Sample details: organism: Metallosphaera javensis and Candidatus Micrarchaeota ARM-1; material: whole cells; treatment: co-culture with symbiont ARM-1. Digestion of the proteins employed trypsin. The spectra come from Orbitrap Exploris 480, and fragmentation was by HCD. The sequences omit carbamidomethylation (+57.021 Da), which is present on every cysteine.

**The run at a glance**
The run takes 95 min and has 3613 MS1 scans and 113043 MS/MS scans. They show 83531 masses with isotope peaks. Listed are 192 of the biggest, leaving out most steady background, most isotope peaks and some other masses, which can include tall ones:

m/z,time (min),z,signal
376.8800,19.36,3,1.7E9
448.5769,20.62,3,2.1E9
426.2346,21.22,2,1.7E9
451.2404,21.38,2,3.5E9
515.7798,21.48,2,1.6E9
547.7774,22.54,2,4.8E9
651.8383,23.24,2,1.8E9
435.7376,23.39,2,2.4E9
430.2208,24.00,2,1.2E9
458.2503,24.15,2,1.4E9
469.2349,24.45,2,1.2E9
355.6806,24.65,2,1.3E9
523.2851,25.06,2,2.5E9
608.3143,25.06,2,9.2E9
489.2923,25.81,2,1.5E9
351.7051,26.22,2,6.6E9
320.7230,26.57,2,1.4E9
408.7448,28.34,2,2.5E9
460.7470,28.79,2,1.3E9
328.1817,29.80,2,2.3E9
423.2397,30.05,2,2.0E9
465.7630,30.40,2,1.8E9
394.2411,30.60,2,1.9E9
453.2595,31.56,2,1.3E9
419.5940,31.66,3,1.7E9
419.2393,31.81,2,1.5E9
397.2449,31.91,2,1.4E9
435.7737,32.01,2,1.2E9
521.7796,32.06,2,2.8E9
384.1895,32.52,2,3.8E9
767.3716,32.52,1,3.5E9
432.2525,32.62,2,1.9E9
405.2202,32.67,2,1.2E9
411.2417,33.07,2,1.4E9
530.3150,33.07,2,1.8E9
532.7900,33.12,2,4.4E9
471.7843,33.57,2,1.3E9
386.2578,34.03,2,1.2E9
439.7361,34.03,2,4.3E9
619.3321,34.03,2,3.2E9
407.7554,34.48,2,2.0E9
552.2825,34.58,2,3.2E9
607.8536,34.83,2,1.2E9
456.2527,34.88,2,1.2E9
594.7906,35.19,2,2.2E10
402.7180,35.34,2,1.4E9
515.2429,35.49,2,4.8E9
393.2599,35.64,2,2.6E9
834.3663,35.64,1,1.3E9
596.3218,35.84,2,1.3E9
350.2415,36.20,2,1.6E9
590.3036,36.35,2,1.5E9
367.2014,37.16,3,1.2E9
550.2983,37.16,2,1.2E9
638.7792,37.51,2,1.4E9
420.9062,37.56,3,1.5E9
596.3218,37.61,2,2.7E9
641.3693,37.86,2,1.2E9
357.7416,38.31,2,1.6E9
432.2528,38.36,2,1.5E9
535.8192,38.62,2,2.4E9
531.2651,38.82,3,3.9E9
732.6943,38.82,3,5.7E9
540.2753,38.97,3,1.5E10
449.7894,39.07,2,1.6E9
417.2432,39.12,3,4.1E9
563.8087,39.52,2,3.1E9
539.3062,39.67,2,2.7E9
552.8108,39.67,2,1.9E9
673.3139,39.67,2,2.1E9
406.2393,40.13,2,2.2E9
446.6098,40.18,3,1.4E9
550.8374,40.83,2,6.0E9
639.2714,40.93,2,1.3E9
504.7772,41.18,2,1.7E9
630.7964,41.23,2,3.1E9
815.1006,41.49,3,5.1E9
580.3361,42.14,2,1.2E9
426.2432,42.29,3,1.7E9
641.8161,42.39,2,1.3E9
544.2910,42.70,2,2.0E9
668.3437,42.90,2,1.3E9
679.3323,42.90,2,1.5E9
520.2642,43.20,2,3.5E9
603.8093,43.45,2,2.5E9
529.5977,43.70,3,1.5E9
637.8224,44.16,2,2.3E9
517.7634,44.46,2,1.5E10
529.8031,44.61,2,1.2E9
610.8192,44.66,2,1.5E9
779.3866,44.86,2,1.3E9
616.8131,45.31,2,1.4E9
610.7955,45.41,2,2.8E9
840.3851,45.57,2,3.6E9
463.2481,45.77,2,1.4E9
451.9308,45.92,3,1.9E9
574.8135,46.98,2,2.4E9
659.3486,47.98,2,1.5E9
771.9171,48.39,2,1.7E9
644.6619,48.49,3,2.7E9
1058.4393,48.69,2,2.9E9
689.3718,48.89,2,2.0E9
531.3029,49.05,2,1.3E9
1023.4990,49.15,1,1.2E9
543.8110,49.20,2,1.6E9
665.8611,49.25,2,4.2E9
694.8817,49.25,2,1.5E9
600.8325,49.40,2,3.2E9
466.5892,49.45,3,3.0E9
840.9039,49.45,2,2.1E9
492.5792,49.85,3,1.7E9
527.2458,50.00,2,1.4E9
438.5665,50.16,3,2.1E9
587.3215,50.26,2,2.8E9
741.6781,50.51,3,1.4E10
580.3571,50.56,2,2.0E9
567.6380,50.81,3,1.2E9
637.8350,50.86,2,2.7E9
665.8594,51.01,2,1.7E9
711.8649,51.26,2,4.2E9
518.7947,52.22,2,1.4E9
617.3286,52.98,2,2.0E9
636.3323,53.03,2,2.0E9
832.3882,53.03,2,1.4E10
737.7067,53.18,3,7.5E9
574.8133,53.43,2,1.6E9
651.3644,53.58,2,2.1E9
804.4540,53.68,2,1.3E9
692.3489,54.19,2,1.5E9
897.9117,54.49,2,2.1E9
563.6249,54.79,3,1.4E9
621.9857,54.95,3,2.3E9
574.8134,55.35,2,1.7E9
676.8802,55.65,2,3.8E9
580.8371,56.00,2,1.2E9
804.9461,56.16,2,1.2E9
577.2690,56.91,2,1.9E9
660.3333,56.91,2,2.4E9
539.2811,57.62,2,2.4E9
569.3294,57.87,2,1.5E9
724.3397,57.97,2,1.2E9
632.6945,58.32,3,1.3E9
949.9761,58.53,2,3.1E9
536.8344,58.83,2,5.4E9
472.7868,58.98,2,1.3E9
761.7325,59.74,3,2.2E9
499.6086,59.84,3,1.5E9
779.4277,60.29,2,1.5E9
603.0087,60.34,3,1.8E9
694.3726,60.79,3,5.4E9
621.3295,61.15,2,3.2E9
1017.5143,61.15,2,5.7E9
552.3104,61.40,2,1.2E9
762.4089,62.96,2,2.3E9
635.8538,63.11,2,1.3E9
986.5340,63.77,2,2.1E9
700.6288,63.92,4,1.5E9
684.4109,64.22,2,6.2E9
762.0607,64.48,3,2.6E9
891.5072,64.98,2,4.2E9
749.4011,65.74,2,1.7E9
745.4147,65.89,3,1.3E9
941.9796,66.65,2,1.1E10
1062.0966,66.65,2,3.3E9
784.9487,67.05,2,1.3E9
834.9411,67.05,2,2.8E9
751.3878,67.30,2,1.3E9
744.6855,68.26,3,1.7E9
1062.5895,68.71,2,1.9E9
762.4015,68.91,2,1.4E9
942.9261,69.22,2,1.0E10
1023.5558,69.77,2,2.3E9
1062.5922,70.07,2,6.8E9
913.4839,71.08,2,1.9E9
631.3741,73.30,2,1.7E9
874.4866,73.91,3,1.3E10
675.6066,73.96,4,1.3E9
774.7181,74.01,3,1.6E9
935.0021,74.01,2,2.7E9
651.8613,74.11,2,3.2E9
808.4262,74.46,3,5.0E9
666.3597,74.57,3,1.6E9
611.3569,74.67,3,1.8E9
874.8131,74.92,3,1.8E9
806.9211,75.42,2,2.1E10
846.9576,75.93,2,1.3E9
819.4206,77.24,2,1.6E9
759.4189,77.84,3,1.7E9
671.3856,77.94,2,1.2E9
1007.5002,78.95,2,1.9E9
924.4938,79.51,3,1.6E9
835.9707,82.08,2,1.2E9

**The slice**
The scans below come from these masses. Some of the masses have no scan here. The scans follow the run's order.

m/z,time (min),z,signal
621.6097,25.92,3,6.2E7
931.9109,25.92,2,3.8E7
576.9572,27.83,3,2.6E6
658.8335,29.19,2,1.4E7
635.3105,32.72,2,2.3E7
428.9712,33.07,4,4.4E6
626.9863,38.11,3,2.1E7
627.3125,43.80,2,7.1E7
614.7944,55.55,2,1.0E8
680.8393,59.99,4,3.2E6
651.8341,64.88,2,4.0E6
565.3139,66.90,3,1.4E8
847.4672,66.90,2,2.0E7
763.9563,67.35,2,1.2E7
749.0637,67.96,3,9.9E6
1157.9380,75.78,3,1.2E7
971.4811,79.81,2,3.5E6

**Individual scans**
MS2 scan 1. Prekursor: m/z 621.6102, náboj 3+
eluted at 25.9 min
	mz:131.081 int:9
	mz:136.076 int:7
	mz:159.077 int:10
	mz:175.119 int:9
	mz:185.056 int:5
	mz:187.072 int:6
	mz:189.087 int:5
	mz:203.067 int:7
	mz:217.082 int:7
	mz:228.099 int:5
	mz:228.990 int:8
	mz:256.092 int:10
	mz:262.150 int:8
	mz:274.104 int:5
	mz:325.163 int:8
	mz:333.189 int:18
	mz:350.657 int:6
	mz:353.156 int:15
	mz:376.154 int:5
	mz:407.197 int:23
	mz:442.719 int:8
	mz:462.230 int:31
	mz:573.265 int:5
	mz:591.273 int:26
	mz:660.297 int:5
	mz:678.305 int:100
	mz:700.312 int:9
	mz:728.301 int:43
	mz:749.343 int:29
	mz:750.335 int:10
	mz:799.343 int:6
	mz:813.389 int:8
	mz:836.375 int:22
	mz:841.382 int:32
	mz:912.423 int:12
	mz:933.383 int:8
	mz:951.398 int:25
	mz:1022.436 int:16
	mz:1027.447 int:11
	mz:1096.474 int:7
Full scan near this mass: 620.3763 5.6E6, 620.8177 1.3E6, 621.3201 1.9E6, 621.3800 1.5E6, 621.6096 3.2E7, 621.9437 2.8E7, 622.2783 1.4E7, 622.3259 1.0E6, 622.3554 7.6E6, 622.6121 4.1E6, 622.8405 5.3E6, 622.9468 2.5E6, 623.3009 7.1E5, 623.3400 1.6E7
Call: GTGHPDYIADSASEEASR [99%]
Peak identities:
a2: 131.081
Y immonium: 136.076
b2: 159.077
y1: 175.119
internal DS-H2O: 185.056
internal AD: 187.072
internal SE-CO: 189.087
internal DS: 203.067
internal SE: 217.082
internal ADS-H2O: 256.092
y2: 262.150
internal ADS: 274.104
a4: 325.163
y3: 333.189
b4: 353.156
y4: 462.230
y5-H2O: 573.265
y5: 591.273
y6-H2O: 660.297
y6: 678.305
b7: 728.301
y7: 749.343
a8: 813.389
y8: 836.375
b8: 841.382
b9: 912.423
y9-H2O: 933.383
y9: 951.398
y10: 1022.436
b10: 1027.447
b11-H2O: 1096.474

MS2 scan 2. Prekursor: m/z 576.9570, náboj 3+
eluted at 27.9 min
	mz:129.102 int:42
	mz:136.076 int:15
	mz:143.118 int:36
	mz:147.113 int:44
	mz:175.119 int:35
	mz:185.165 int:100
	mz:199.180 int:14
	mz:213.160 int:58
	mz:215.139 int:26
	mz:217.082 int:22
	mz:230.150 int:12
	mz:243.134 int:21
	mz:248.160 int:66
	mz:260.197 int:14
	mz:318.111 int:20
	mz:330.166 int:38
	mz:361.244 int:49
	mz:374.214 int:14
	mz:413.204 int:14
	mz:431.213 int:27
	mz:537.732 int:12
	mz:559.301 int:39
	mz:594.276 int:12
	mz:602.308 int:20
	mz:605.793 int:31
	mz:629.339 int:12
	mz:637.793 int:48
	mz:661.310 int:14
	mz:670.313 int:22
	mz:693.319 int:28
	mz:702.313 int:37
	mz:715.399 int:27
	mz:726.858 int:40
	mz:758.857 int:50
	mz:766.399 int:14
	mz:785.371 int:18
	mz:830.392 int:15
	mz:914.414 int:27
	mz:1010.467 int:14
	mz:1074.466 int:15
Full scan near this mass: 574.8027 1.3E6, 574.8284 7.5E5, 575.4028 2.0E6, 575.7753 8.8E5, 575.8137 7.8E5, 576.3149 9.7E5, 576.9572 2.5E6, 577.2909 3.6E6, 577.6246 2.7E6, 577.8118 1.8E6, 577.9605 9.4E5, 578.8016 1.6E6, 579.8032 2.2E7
Call: VLLESLDEHEM[+15.9949]GGKR [99%]
Peak identities:
y1: 175.119
a2: 185.165
b2: 213.160
internal LES: 330.166
y9++: 537.732
y10++: 594.276
y11-CH4SO++: 605.793
y6-CH4SO: 629.339
y11++: 637.793
y12-CH4SO++: 670.313
y12++: 702.313
y13-CH4SO++: 726.858
y13++: 758.857
y7-CH4SO: 766.399
y7: 830.392
y9-CH4SO: 1010.467
y9: 1074.466

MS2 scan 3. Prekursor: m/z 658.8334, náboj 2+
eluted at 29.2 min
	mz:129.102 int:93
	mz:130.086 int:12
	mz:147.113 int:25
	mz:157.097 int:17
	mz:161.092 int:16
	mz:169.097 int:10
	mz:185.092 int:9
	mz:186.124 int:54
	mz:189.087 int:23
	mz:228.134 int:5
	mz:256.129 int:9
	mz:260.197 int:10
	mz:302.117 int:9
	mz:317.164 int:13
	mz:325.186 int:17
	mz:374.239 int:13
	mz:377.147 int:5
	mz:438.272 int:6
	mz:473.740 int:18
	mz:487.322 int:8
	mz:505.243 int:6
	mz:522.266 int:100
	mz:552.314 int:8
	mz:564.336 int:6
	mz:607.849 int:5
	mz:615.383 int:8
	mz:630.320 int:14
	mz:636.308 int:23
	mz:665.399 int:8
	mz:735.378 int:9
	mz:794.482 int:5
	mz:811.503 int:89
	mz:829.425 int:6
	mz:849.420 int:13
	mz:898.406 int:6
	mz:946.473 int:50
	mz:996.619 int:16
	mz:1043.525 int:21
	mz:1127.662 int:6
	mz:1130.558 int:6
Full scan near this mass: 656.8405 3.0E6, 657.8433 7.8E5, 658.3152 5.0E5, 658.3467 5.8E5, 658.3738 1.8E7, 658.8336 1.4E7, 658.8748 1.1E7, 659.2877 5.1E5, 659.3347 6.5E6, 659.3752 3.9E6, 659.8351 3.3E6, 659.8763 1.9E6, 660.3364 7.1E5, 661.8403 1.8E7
Call: VSSPPNVGGGFGNK [99%]
Peak identities:
y1-H2O: 129.102
y1-NH3: 130.086
y1: 147.113
b2-H2O: 169.097
b3-H2O: 256.129
y10++: 473.740
y5-NH3: 505.243
y5: 522.266
y7: 636.308
y8: 735.378
y9: 849.420
y10: 946.473
y11: 1043.525
y12: 1130.558
Apparently also in the isolation window: TSMGKPVQINLK (2+, m/z 658.37): b2 189.087, y2 260.197, y3 374.239, b4 377.147, y4 487.322, y5 615.383, y7 811.503, b8 829.425, y9 996.619, y10 1127.662

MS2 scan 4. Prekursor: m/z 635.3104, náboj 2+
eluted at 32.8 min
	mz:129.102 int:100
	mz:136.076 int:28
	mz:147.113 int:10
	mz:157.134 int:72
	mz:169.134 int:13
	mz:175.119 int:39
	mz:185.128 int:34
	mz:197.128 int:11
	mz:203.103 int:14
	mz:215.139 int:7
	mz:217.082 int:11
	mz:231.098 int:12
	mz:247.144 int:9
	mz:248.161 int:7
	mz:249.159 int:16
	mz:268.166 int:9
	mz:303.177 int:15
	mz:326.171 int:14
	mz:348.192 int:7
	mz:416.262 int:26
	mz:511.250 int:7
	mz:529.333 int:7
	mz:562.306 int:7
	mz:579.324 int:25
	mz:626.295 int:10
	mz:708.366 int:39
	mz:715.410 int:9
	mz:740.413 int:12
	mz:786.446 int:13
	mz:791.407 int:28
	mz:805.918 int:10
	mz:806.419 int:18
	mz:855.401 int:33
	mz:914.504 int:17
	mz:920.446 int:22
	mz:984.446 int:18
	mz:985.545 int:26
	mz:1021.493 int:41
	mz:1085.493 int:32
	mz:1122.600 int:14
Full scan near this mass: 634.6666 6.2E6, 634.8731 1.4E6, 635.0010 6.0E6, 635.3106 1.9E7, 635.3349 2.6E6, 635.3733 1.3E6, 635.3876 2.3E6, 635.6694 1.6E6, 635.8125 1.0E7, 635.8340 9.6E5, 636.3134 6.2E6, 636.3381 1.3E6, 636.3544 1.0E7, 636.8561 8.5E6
Call: ALTEM[+15.9949]EYLQR [99%]
Peak identities:
Y immonium: 136.076
a2: 157.134
y1: 175.119
b2: 185.128
internal LT-H2O: 197.128
internal TE-CO: 203.103
internal LT: 215.139
internal TE: 231.098
b3-H2O: 268.166
y2: 303.177
y3: 416.262
y4: 579.324
y5: 708.366
y6-CH4SO: 791.407
y6: 855.401
y7-CH4SO: 920.446
y7: 984.446
y8-CH4SO: 1021.493
y8: 1085.493

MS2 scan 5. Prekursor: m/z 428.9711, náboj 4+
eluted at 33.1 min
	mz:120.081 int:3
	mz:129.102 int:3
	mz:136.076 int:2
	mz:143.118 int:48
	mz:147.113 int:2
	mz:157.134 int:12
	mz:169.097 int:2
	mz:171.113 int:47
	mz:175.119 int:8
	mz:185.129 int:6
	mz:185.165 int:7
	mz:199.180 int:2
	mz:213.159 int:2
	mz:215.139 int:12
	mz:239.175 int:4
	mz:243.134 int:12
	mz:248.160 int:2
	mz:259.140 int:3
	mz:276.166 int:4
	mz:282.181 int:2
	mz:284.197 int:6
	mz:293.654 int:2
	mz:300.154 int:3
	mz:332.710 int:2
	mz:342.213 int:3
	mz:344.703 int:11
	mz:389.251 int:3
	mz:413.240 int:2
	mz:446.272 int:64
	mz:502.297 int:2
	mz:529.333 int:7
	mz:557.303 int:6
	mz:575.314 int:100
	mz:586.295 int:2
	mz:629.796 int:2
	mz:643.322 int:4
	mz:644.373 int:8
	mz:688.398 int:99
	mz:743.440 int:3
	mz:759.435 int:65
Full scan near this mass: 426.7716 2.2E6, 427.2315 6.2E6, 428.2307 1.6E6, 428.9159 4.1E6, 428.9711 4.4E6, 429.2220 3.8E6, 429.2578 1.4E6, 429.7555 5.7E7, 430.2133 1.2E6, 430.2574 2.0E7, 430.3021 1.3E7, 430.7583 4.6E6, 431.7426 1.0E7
Compared with scan 2, this peptide measures about 15.99 Da lighter. The peaks in common include that scan's b2 and y1. Shifted by that mass, divided by the ion's charge: scan 2's y11++ to 629.796.
Call: VLLESLDEHEMGGKR [60%]
Peak identities:
y1: 175.119
a2: 185.165
b2: 213.159
y11++: 629.796

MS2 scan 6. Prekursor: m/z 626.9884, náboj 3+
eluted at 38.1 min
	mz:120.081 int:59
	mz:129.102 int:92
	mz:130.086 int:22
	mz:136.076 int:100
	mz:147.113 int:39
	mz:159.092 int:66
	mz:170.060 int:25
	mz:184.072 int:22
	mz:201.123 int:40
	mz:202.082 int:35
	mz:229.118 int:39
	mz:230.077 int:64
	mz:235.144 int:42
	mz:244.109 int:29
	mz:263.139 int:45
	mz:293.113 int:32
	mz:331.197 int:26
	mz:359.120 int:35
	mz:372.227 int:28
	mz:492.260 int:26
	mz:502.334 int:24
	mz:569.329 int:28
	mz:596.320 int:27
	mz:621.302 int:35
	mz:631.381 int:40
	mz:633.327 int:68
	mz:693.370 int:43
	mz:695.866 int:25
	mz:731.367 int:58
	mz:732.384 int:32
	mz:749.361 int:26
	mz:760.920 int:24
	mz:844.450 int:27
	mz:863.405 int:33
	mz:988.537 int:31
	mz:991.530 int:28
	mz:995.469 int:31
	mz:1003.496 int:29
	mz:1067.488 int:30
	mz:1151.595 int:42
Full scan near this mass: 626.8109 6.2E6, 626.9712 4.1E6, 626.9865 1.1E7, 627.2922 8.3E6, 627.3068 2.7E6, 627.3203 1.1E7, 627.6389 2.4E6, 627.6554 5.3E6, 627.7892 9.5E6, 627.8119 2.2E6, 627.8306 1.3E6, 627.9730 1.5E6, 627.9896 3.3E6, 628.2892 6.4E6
Call: NN[+0.9840]ELQKYDELENKLK [50%] or N[+0.9840]NELQKYDELENKLK [50%]
Peak identities for the first candidate:
y1-H2O: 129.102
y1-NH3: 130.086
Y immonium: 136.076
y1: 147.113
a2: 202.082
b2: 230.077
b3: 359.120
y4: 502.334
y5: 631.381
y11-NH3++: 695.866
y12++: 760.920
y8: 988.537
y9: 1151.595

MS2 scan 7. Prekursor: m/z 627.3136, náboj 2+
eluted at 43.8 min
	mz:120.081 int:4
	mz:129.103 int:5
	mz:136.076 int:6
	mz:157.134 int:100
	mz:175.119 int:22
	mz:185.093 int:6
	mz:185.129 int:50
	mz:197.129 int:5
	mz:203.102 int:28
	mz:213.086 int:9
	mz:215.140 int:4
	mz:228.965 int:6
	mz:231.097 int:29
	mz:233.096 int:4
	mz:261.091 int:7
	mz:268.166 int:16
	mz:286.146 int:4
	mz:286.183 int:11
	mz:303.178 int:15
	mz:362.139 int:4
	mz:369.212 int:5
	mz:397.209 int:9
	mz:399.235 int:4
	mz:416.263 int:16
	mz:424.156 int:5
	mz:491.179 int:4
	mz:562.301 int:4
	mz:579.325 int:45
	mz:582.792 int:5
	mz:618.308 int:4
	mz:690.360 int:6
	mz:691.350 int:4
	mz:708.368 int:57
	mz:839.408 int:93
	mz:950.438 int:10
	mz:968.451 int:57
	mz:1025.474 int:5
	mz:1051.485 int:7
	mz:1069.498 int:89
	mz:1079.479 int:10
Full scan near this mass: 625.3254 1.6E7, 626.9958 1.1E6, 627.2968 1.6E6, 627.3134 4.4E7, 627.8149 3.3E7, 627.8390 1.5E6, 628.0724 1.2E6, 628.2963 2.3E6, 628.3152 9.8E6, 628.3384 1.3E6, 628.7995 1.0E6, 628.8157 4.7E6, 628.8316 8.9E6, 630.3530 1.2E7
Relative to scan 4, this peptide measures about 15.99 Da lighter. Shared peaks include scan 4's b2, y1, y2, y3, y4 and y5. Shifted by that mass: scan 4's y6 to 839.408, y7 to 968.451, y8 to 1069.498.
Call: ALTEMEYLQR [99%]
Peak identities:
Y immonium: 136.076
a2: 157.134
y1: 175.119
b2: 185.129
internal LT-H2O: 197.129
internal TE-CO: 203.102
internal TE-H2O: 213.086
internal LT: 215.140
internal TE: 231.097
internal EM-CO: 233.096
internal EM: 261.091
b3-H2O: 268.166
y2: 303.178
internal TEM: 362.139
b4-H2O: 397.209
y3-NH3: 399.235
y3: 416.263
internal MEY: 424.156
internal TEME: 491.179
y4-NH3: 562.301
y4: 579.325
y9-H2O++: 582.792
precursor-H2O++: 618.308
y5-H2O: 690.360
y5: 708.368
y6: 839.408
y7-H2O: 950.438
y7: 968.451
y8-H2O: 1051.485
y8: 1069.498

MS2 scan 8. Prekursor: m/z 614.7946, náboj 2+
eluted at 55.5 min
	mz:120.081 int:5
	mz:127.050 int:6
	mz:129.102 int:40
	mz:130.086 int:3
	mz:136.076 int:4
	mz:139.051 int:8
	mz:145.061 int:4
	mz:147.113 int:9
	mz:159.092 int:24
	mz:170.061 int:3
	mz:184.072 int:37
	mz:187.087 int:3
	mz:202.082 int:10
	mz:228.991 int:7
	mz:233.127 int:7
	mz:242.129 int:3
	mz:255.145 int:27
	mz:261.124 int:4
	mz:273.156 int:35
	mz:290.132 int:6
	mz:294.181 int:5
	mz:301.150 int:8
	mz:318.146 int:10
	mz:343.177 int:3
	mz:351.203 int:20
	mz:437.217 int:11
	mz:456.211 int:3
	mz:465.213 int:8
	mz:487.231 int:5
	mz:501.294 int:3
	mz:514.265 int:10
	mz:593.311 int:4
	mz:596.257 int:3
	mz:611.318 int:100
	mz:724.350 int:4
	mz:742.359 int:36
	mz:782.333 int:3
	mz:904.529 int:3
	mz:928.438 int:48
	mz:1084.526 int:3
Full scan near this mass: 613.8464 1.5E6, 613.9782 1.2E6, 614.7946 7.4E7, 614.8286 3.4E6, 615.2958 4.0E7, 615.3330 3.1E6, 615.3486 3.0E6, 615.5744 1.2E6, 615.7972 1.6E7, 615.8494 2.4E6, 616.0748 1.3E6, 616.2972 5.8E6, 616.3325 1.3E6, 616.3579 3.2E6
Call: GSGVWMPYGFK [99%]
Peak identities:
F immonium: 120.081
b2-H2O: 127.050
y1-H2O: 129.102
y1-NH3: 130.086
Y immonium: 136.076
b2: 145.061
y1: 147.113
W immonium: 159.092
b3-H2O: 184.072
b3: 202.082
internal PY-CO: 233.127
internal PY: 261.124
a4: 273.156
y2: 294.181
b4: 301.150
internal PYG: 318.146
internal GVW: 343.177
y3: 351.203
y7-NH3++: 456.211
internal PYGF: 465.213
b5: 487.231
y4: 514.265
y5: 611.318
y6: 742.359
y7: 928.438
y9: 1084.526

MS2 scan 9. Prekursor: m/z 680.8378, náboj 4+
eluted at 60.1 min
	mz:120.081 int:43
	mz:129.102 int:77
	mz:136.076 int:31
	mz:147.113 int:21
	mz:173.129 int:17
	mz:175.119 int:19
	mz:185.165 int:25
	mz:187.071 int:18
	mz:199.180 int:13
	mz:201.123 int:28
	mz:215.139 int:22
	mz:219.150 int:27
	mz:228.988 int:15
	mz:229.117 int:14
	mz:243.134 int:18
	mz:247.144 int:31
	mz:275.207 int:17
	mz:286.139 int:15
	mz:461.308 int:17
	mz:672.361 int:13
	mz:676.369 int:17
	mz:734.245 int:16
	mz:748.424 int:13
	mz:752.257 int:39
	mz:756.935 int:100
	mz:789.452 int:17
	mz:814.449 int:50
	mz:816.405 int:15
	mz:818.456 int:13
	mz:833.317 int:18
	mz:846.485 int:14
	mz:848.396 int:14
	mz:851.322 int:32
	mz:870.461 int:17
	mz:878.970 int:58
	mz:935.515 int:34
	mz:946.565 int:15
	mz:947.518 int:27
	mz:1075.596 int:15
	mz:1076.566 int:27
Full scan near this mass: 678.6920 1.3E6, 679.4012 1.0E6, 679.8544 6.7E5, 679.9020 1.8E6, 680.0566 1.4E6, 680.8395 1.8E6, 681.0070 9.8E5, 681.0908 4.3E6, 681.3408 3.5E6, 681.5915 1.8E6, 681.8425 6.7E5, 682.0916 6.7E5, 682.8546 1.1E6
Call: unidentified

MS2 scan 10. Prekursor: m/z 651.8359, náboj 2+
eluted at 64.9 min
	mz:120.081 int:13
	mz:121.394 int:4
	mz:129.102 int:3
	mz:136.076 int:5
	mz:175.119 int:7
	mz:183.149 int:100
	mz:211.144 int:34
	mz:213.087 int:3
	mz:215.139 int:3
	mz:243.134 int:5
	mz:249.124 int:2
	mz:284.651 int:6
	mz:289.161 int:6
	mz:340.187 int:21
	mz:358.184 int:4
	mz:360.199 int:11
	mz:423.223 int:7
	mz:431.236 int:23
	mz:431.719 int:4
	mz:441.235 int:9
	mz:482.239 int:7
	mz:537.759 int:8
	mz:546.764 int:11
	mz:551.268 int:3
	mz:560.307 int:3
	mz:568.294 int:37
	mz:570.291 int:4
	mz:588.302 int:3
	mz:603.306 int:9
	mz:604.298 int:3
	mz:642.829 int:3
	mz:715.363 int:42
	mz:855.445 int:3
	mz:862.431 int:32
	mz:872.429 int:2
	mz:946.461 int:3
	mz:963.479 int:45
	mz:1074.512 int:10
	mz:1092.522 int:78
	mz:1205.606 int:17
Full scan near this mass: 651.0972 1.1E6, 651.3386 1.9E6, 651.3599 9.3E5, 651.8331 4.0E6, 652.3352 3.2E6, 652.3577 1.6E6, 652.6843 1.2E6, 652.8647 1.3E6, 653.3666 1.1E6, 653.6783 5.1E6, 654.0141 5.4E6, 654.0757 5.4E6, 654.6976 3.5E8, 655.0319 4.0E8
Call: PIETFFHAAGGR [99%]
Peak identities:
F immonium: 120.081
y1: 175.119
a2: 183.149
b2: 211.144
internal IE-CO: 215.139
internal IE: 243.134
internal TF: 249.124
y6++: 284.651
y3: 289.161
b3: 340.187
y7++: 358.184
y4: 360.199
b4-H2O: 423.223
y5: 431.236
y8++: 431.719
b4: 441.235
y9++: 482.239
y10-H2O++: 537.759
y10++: 546.764
y6-NH3: 551.268
a5: 560.307
y6: 568.294
b5-H2O: 570.291
b5: 588.302
y11++: 603.306
precursor-H2O++: 642.829
y7: 715.363
y8: 862.431
b7: 872.429
y9-NH3: 946.461
y9: 963.479
y10-H2O: 1074.512
y10: 1092.522
y11: 1205.606

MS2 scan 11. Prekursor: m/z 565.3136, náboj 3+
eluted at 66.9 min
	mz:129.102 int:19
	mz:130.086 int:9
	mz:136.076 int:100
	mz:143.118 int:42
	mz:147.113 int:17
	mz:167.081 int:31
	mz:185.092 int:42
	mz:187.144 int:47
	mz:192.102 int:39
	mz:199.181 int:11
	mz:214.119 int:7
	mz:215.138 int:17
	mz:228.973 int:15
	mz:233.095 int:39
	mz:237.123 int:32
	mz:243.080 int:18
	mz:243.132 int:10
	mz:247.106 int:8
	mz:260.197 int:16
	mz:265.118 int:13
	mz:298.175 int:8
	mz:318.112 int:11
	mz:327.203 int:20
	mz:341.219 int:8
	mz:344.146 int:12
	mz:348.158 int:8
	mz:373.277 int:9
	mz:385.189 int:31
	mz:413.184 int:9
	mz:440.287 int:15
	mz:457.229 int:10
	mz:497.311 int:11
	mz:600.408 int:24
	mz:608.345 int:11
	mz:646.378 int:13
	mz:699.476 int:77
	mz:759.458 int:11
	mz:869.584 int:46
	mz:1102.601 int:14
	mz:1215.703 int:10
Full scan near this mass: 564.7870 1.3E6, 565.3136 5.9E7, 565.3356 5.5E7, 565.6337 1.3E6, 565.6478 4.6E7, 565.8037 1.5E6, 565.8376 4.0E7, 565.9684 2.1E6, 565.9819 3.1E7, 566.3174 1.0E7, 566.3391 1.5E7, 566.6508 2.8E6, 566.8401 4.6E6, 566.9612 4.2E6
Call: YTTIIDDILKEKEI [90%]
Peak identities:
Y immonium: 136.076
a2: 237.123
y2-H2O: 243.132
b2-H2O: 247.106
b2: 265.118
internal IDD: 344.146
b3-H2O: 348.158
internal IIDD: 457.229
y10++: 608.345
y5: 646.378
y6: 759.458
y9: 1102.601

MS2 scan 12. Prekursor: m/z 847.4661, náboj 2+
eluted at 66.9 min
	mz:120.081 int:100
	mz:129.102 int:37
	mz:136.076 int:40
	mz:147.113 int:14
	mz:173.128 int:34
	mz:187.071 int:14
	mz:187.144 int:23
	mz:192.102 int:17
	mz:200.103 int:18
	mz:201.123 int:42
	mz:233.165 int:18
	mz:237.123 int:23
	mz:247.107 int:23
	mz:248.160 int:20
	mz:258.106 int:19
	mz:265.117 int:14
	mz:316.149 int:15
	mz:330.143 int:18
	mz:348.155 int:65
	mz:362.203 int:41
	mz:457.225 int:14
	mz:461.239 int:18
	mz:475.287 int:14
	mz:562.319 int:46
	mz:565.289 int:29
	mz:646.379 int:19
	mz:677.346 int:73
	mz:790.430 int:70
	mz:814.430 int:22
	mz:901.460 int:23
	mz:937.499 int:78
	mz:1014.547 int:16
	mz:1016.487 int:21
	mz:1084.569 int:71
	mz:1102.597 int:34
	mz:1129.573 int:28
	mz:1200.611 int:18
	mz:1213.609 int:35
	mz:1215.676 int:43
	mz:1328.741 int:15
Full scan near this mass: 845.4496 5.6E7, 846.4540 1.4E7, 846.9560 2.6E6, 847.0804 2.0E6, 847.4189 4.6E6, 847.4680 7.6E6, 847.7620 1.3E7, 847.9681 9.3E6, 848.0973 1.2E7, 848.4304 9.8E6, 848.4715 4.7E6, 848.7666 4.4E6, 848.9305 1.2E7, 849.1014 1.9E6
Same neutral mass as scan 11, in a different charge state and at about the same time. Recurring here: that scan's b2, y5 and y9.
Call: YTTIIDDILKEKEI [90%]
Peak identities:
Y immonium: 136.076
a2: 237.123
b2-H2O: 247.107
b2: 265.117
b3-H2O: 348.155
internal IIDD: 457.225
b4-H2O: 461.239
y5: 646.379
y9: 1102.597
y10: 1215.676

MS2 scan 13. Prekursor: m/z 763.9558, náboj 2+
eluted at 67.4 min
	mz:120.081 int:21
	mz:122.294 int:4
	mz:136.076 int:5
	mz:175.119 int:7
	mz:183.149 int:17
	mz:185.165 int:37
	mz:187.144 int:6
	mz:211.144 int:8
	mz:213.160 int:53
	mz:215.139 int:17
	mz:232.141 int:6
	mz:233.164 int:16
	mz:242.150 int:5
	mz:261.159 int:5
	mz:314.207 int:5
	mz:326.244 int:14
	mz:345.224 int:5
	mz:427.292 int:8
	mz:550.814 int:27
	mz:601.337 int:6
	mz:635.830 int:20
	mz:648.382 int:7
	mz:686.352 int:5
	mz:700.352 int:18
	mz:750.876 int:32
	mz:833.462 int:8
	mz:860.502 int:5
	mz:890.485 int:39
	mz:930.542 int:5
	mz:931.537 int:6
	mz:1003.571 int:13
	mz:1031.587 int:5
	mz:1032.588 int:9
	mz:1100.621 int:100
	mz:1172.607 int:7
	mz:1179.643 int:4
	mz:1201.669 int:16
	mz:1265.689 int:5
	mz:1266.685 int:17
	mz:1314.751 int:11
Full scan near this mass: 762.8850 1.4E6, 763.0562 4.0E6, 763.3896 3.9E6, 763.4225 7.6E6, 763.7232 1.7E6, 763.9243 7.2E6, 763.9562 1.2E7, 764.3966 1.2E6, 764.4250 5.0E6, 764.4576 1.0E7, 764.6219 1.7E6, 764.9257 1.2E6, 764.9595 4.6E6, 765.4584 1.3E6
Call: LVLTPIGGQGFVIGR [99%]
Peak identities:
F immonium: 120.081
y1: 175.119
internal PI-CO: 183.149
a2: 185.165
internal LT-CO: 187.144
internal PI: 211.144
b2: 213.160
internal LT: 215.139
y2: 232.141
internal VLT: 314.207
b3: 326.244
y3: 345.224
b4: 427.292
y11++: 550.814
y12++: 601.337
y6: 648.382
y8: 833.462
y9: 890.485
y10: 1003.571
y11: 1100.621
y12: 1201.669
y13: 1314.751

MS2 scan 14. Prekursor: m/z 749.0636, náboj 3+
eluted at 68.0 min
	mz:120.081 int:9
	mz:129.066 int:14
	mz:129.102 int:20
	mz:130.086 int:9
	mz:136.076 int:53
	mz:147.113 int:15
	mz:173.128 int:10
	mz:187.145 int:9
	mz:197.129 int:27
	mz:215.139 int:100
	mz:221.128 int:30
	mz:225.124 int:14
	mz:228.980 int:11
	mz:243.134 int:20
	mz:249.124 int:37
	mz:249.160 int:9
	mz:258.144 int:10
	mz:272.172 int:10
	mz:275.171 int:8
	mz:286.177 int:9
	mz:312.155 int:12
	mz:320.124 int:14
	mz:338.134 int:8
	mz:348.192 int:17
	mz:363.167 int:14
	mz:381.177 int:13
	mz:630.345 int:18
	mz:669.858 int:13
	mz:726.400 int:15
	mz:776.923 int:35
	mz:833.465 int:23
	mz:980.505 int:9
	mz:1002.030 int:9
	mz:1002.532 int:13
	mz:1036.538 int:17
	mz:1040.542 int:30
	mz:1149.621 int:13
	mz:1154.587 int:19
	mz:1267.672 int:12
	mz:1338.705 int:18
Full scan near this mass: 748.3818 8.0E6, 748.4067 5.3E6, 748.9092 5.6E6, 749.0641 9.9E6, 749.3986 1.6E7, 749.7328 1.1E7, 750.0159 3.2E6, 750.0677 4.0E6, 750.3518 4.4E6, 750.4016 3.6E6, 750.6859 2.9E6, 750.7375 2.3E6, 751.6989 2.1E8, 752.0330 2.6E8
Call: EISSYITLALNPK[+14.0157]FYSEQK [65%] or EISSYITLALNPKFYSE[+14.0157]QK [20%]
Peak identities for the first candidate:
F immonium: 120.081
y1-H2O: 129.102
y1-NH3: 130.086
Y immonium: 136.076
y1: 147.113
a2: 215.139
b2-H2O: 225.124
b2: 243.134
y2-NH3: 258.144
y2: 275.171
internal TLA: 286.177
b3-H2O: 312.155
internal SSY-H2O: 320.124
internal SSY: 338.134
y11++: 669.858
y12++: 726.400
y13++: 776.923
y14++: 833.465
y17++: 1002.030
y17++ 13C: 1002.532
y8: 1040.542
y9: 1154.587
y10: 1267.672
y11: 1338.705

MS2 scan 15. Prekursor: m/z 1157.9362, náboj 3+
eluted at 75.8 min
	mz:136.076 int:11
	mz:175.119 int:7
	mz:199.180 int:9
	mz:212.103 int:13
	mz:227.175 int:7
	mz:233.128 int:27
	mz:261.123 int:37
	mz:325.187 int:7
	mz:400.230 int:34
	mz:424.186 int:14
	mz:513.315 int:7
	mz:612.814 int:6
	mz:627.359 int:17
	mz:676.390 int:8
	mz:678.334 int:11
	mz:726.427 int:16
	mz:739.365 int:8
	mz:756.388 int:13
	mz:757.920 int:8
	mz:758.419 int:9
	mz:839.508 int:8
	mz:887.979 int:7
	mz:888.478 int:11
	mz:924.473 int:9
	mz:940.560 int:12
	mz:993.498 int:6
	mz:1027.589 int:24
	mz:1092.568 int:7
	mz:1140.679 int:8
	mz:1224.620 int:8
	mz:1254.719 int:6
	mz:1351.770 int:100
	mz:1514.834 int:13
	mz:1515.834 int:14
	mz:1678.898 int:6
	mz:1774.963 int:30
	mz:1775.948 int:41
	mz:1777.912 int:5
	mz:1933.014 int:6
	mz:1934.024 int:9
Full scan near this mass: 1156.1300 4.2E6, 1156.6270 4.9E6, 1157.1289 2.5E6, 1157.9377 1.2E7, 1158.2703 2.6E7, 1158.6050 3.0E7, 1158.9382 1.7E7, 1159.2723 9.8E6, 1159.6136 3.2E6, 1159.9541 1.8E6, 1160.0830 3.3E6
Call: ILTEQGNPASVNMAIGTPYYPNLSTLVNLPQR [99%]
Peak identities:
Y immonium: 136.076
y1: 175.119
a2: 199.180
internal NP: 212.103
b2: 227.175
internal PY-CO: 233.128
internal PY: 261.123
internal PNL: 325.187
y3: 400.230
internal PYY: 424.186
y4: 513.315
y5: 627.359
y12++: 676.390
y6: 726.427
b7-NH3: 739.365
b7: 756.388
y13++: 757.920
y13++ 13C: 758.419
y7: 839.508
y15++: 887.979
y15++ 13C: 888.478
b9: 924.473
y8: 940.560
b10-H2O: 993.498
y9: 1027.589
b11-H2O: 1092.568
y10: 1140.679
b12: 1224.620
y11: 1254.719
y12: 1351.770
y13: 1514.834
y13 13C: 1515.834
y15: 1774.963
y17: 1933.014
y17 13C: 1934.024

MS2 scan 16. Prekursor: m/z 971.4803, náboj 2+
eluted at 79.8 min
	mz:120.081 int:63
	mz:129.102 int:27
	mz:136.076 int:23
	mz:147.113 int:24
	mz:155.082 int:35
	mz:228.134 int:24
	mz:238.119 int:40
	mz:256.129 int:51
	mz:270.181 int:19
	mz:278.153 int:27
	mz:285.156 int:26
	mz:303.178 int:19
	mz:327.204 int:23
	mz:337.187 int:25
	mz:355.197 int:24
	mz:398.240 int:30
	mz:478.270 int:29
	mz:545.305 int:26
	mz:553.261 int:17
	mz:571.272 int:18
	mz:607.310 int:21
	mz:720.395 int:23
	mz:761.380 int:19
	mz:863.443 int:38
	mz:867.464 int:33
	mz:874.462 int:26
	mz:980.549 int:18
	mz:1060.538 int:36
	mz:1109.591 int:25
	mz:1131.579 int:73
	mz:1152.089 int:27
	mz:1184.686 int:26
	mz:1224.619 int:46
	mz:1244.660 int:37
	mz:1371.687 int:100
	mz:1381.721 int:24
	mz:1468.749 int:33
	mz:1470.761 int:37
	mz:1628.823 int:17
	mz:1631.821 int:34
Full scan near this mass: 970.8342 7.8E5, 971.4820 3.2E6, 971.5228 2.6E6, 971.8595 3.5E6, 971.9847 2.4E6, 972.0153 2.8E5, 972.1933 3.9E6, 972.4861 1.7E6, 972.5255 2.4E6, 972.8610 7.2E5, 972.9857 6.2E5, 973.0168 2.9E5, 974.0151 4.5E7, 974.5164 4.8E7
Call: TDPGTIFDELFLDTVMK [90%]
Peak identities:
F immonium: 120.081
y1-H2O: 129.102
y1: 147.113
y2: 278.153
y4: 478.270
y15++: 863.443
y12: 1470.761
y14: 1628.823
Apparently also in the isolation window: LGVQLVGLSVDSIYSHIAWLTDIEQR (3+, m/z 971.52): b3 270.181, y2 303.178, b4 398.240, y4 545.305, y6 761.380, y7 874.462, y8 1060.538, y9 1131.579, y10 1244.660, y11 1381.721, y12 1468.749, y13 1631.821

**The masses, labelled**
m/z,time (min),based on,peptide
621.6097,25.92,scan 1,GTGHPDYIADSASEEASR
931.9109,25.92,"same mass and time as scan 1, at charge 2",GTGHPDYIADSASEEASR
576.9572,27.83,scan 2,VLLESLDEHEM[+15.9949]GGKR
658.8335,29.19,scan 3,VSSPPNVGGGFGNK
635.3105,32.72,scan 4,ALTEM[+15.9949]EYLQR
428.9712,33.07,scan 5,VLLESLDEHEMGGKR (uncertain)
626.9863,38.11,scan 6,NN[+0.9840]ELQKYDELENKLK (site uncertain)
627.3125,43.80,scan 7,ALTEMEYLQR
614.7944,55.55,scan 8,GSGVWMPYGFK
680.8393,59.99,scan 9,no label
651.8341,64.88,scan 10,PIETFFHAAGGR
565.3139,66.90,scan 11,YTTIIDDILKEKEI
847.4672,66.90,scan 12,YTTIIDDILKEKEI
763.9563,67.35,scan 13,LVLTPIGGQGFVIGR
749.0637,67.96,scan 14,EISSYITLALNPK[+14.0157]FYSEQK (site uncertain)
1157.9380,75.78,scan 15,ILTEQGNPASVNMAIGTPYYPNLSTLVNLPQR
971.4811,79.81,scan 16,TDPGTIFDELFLDTVMK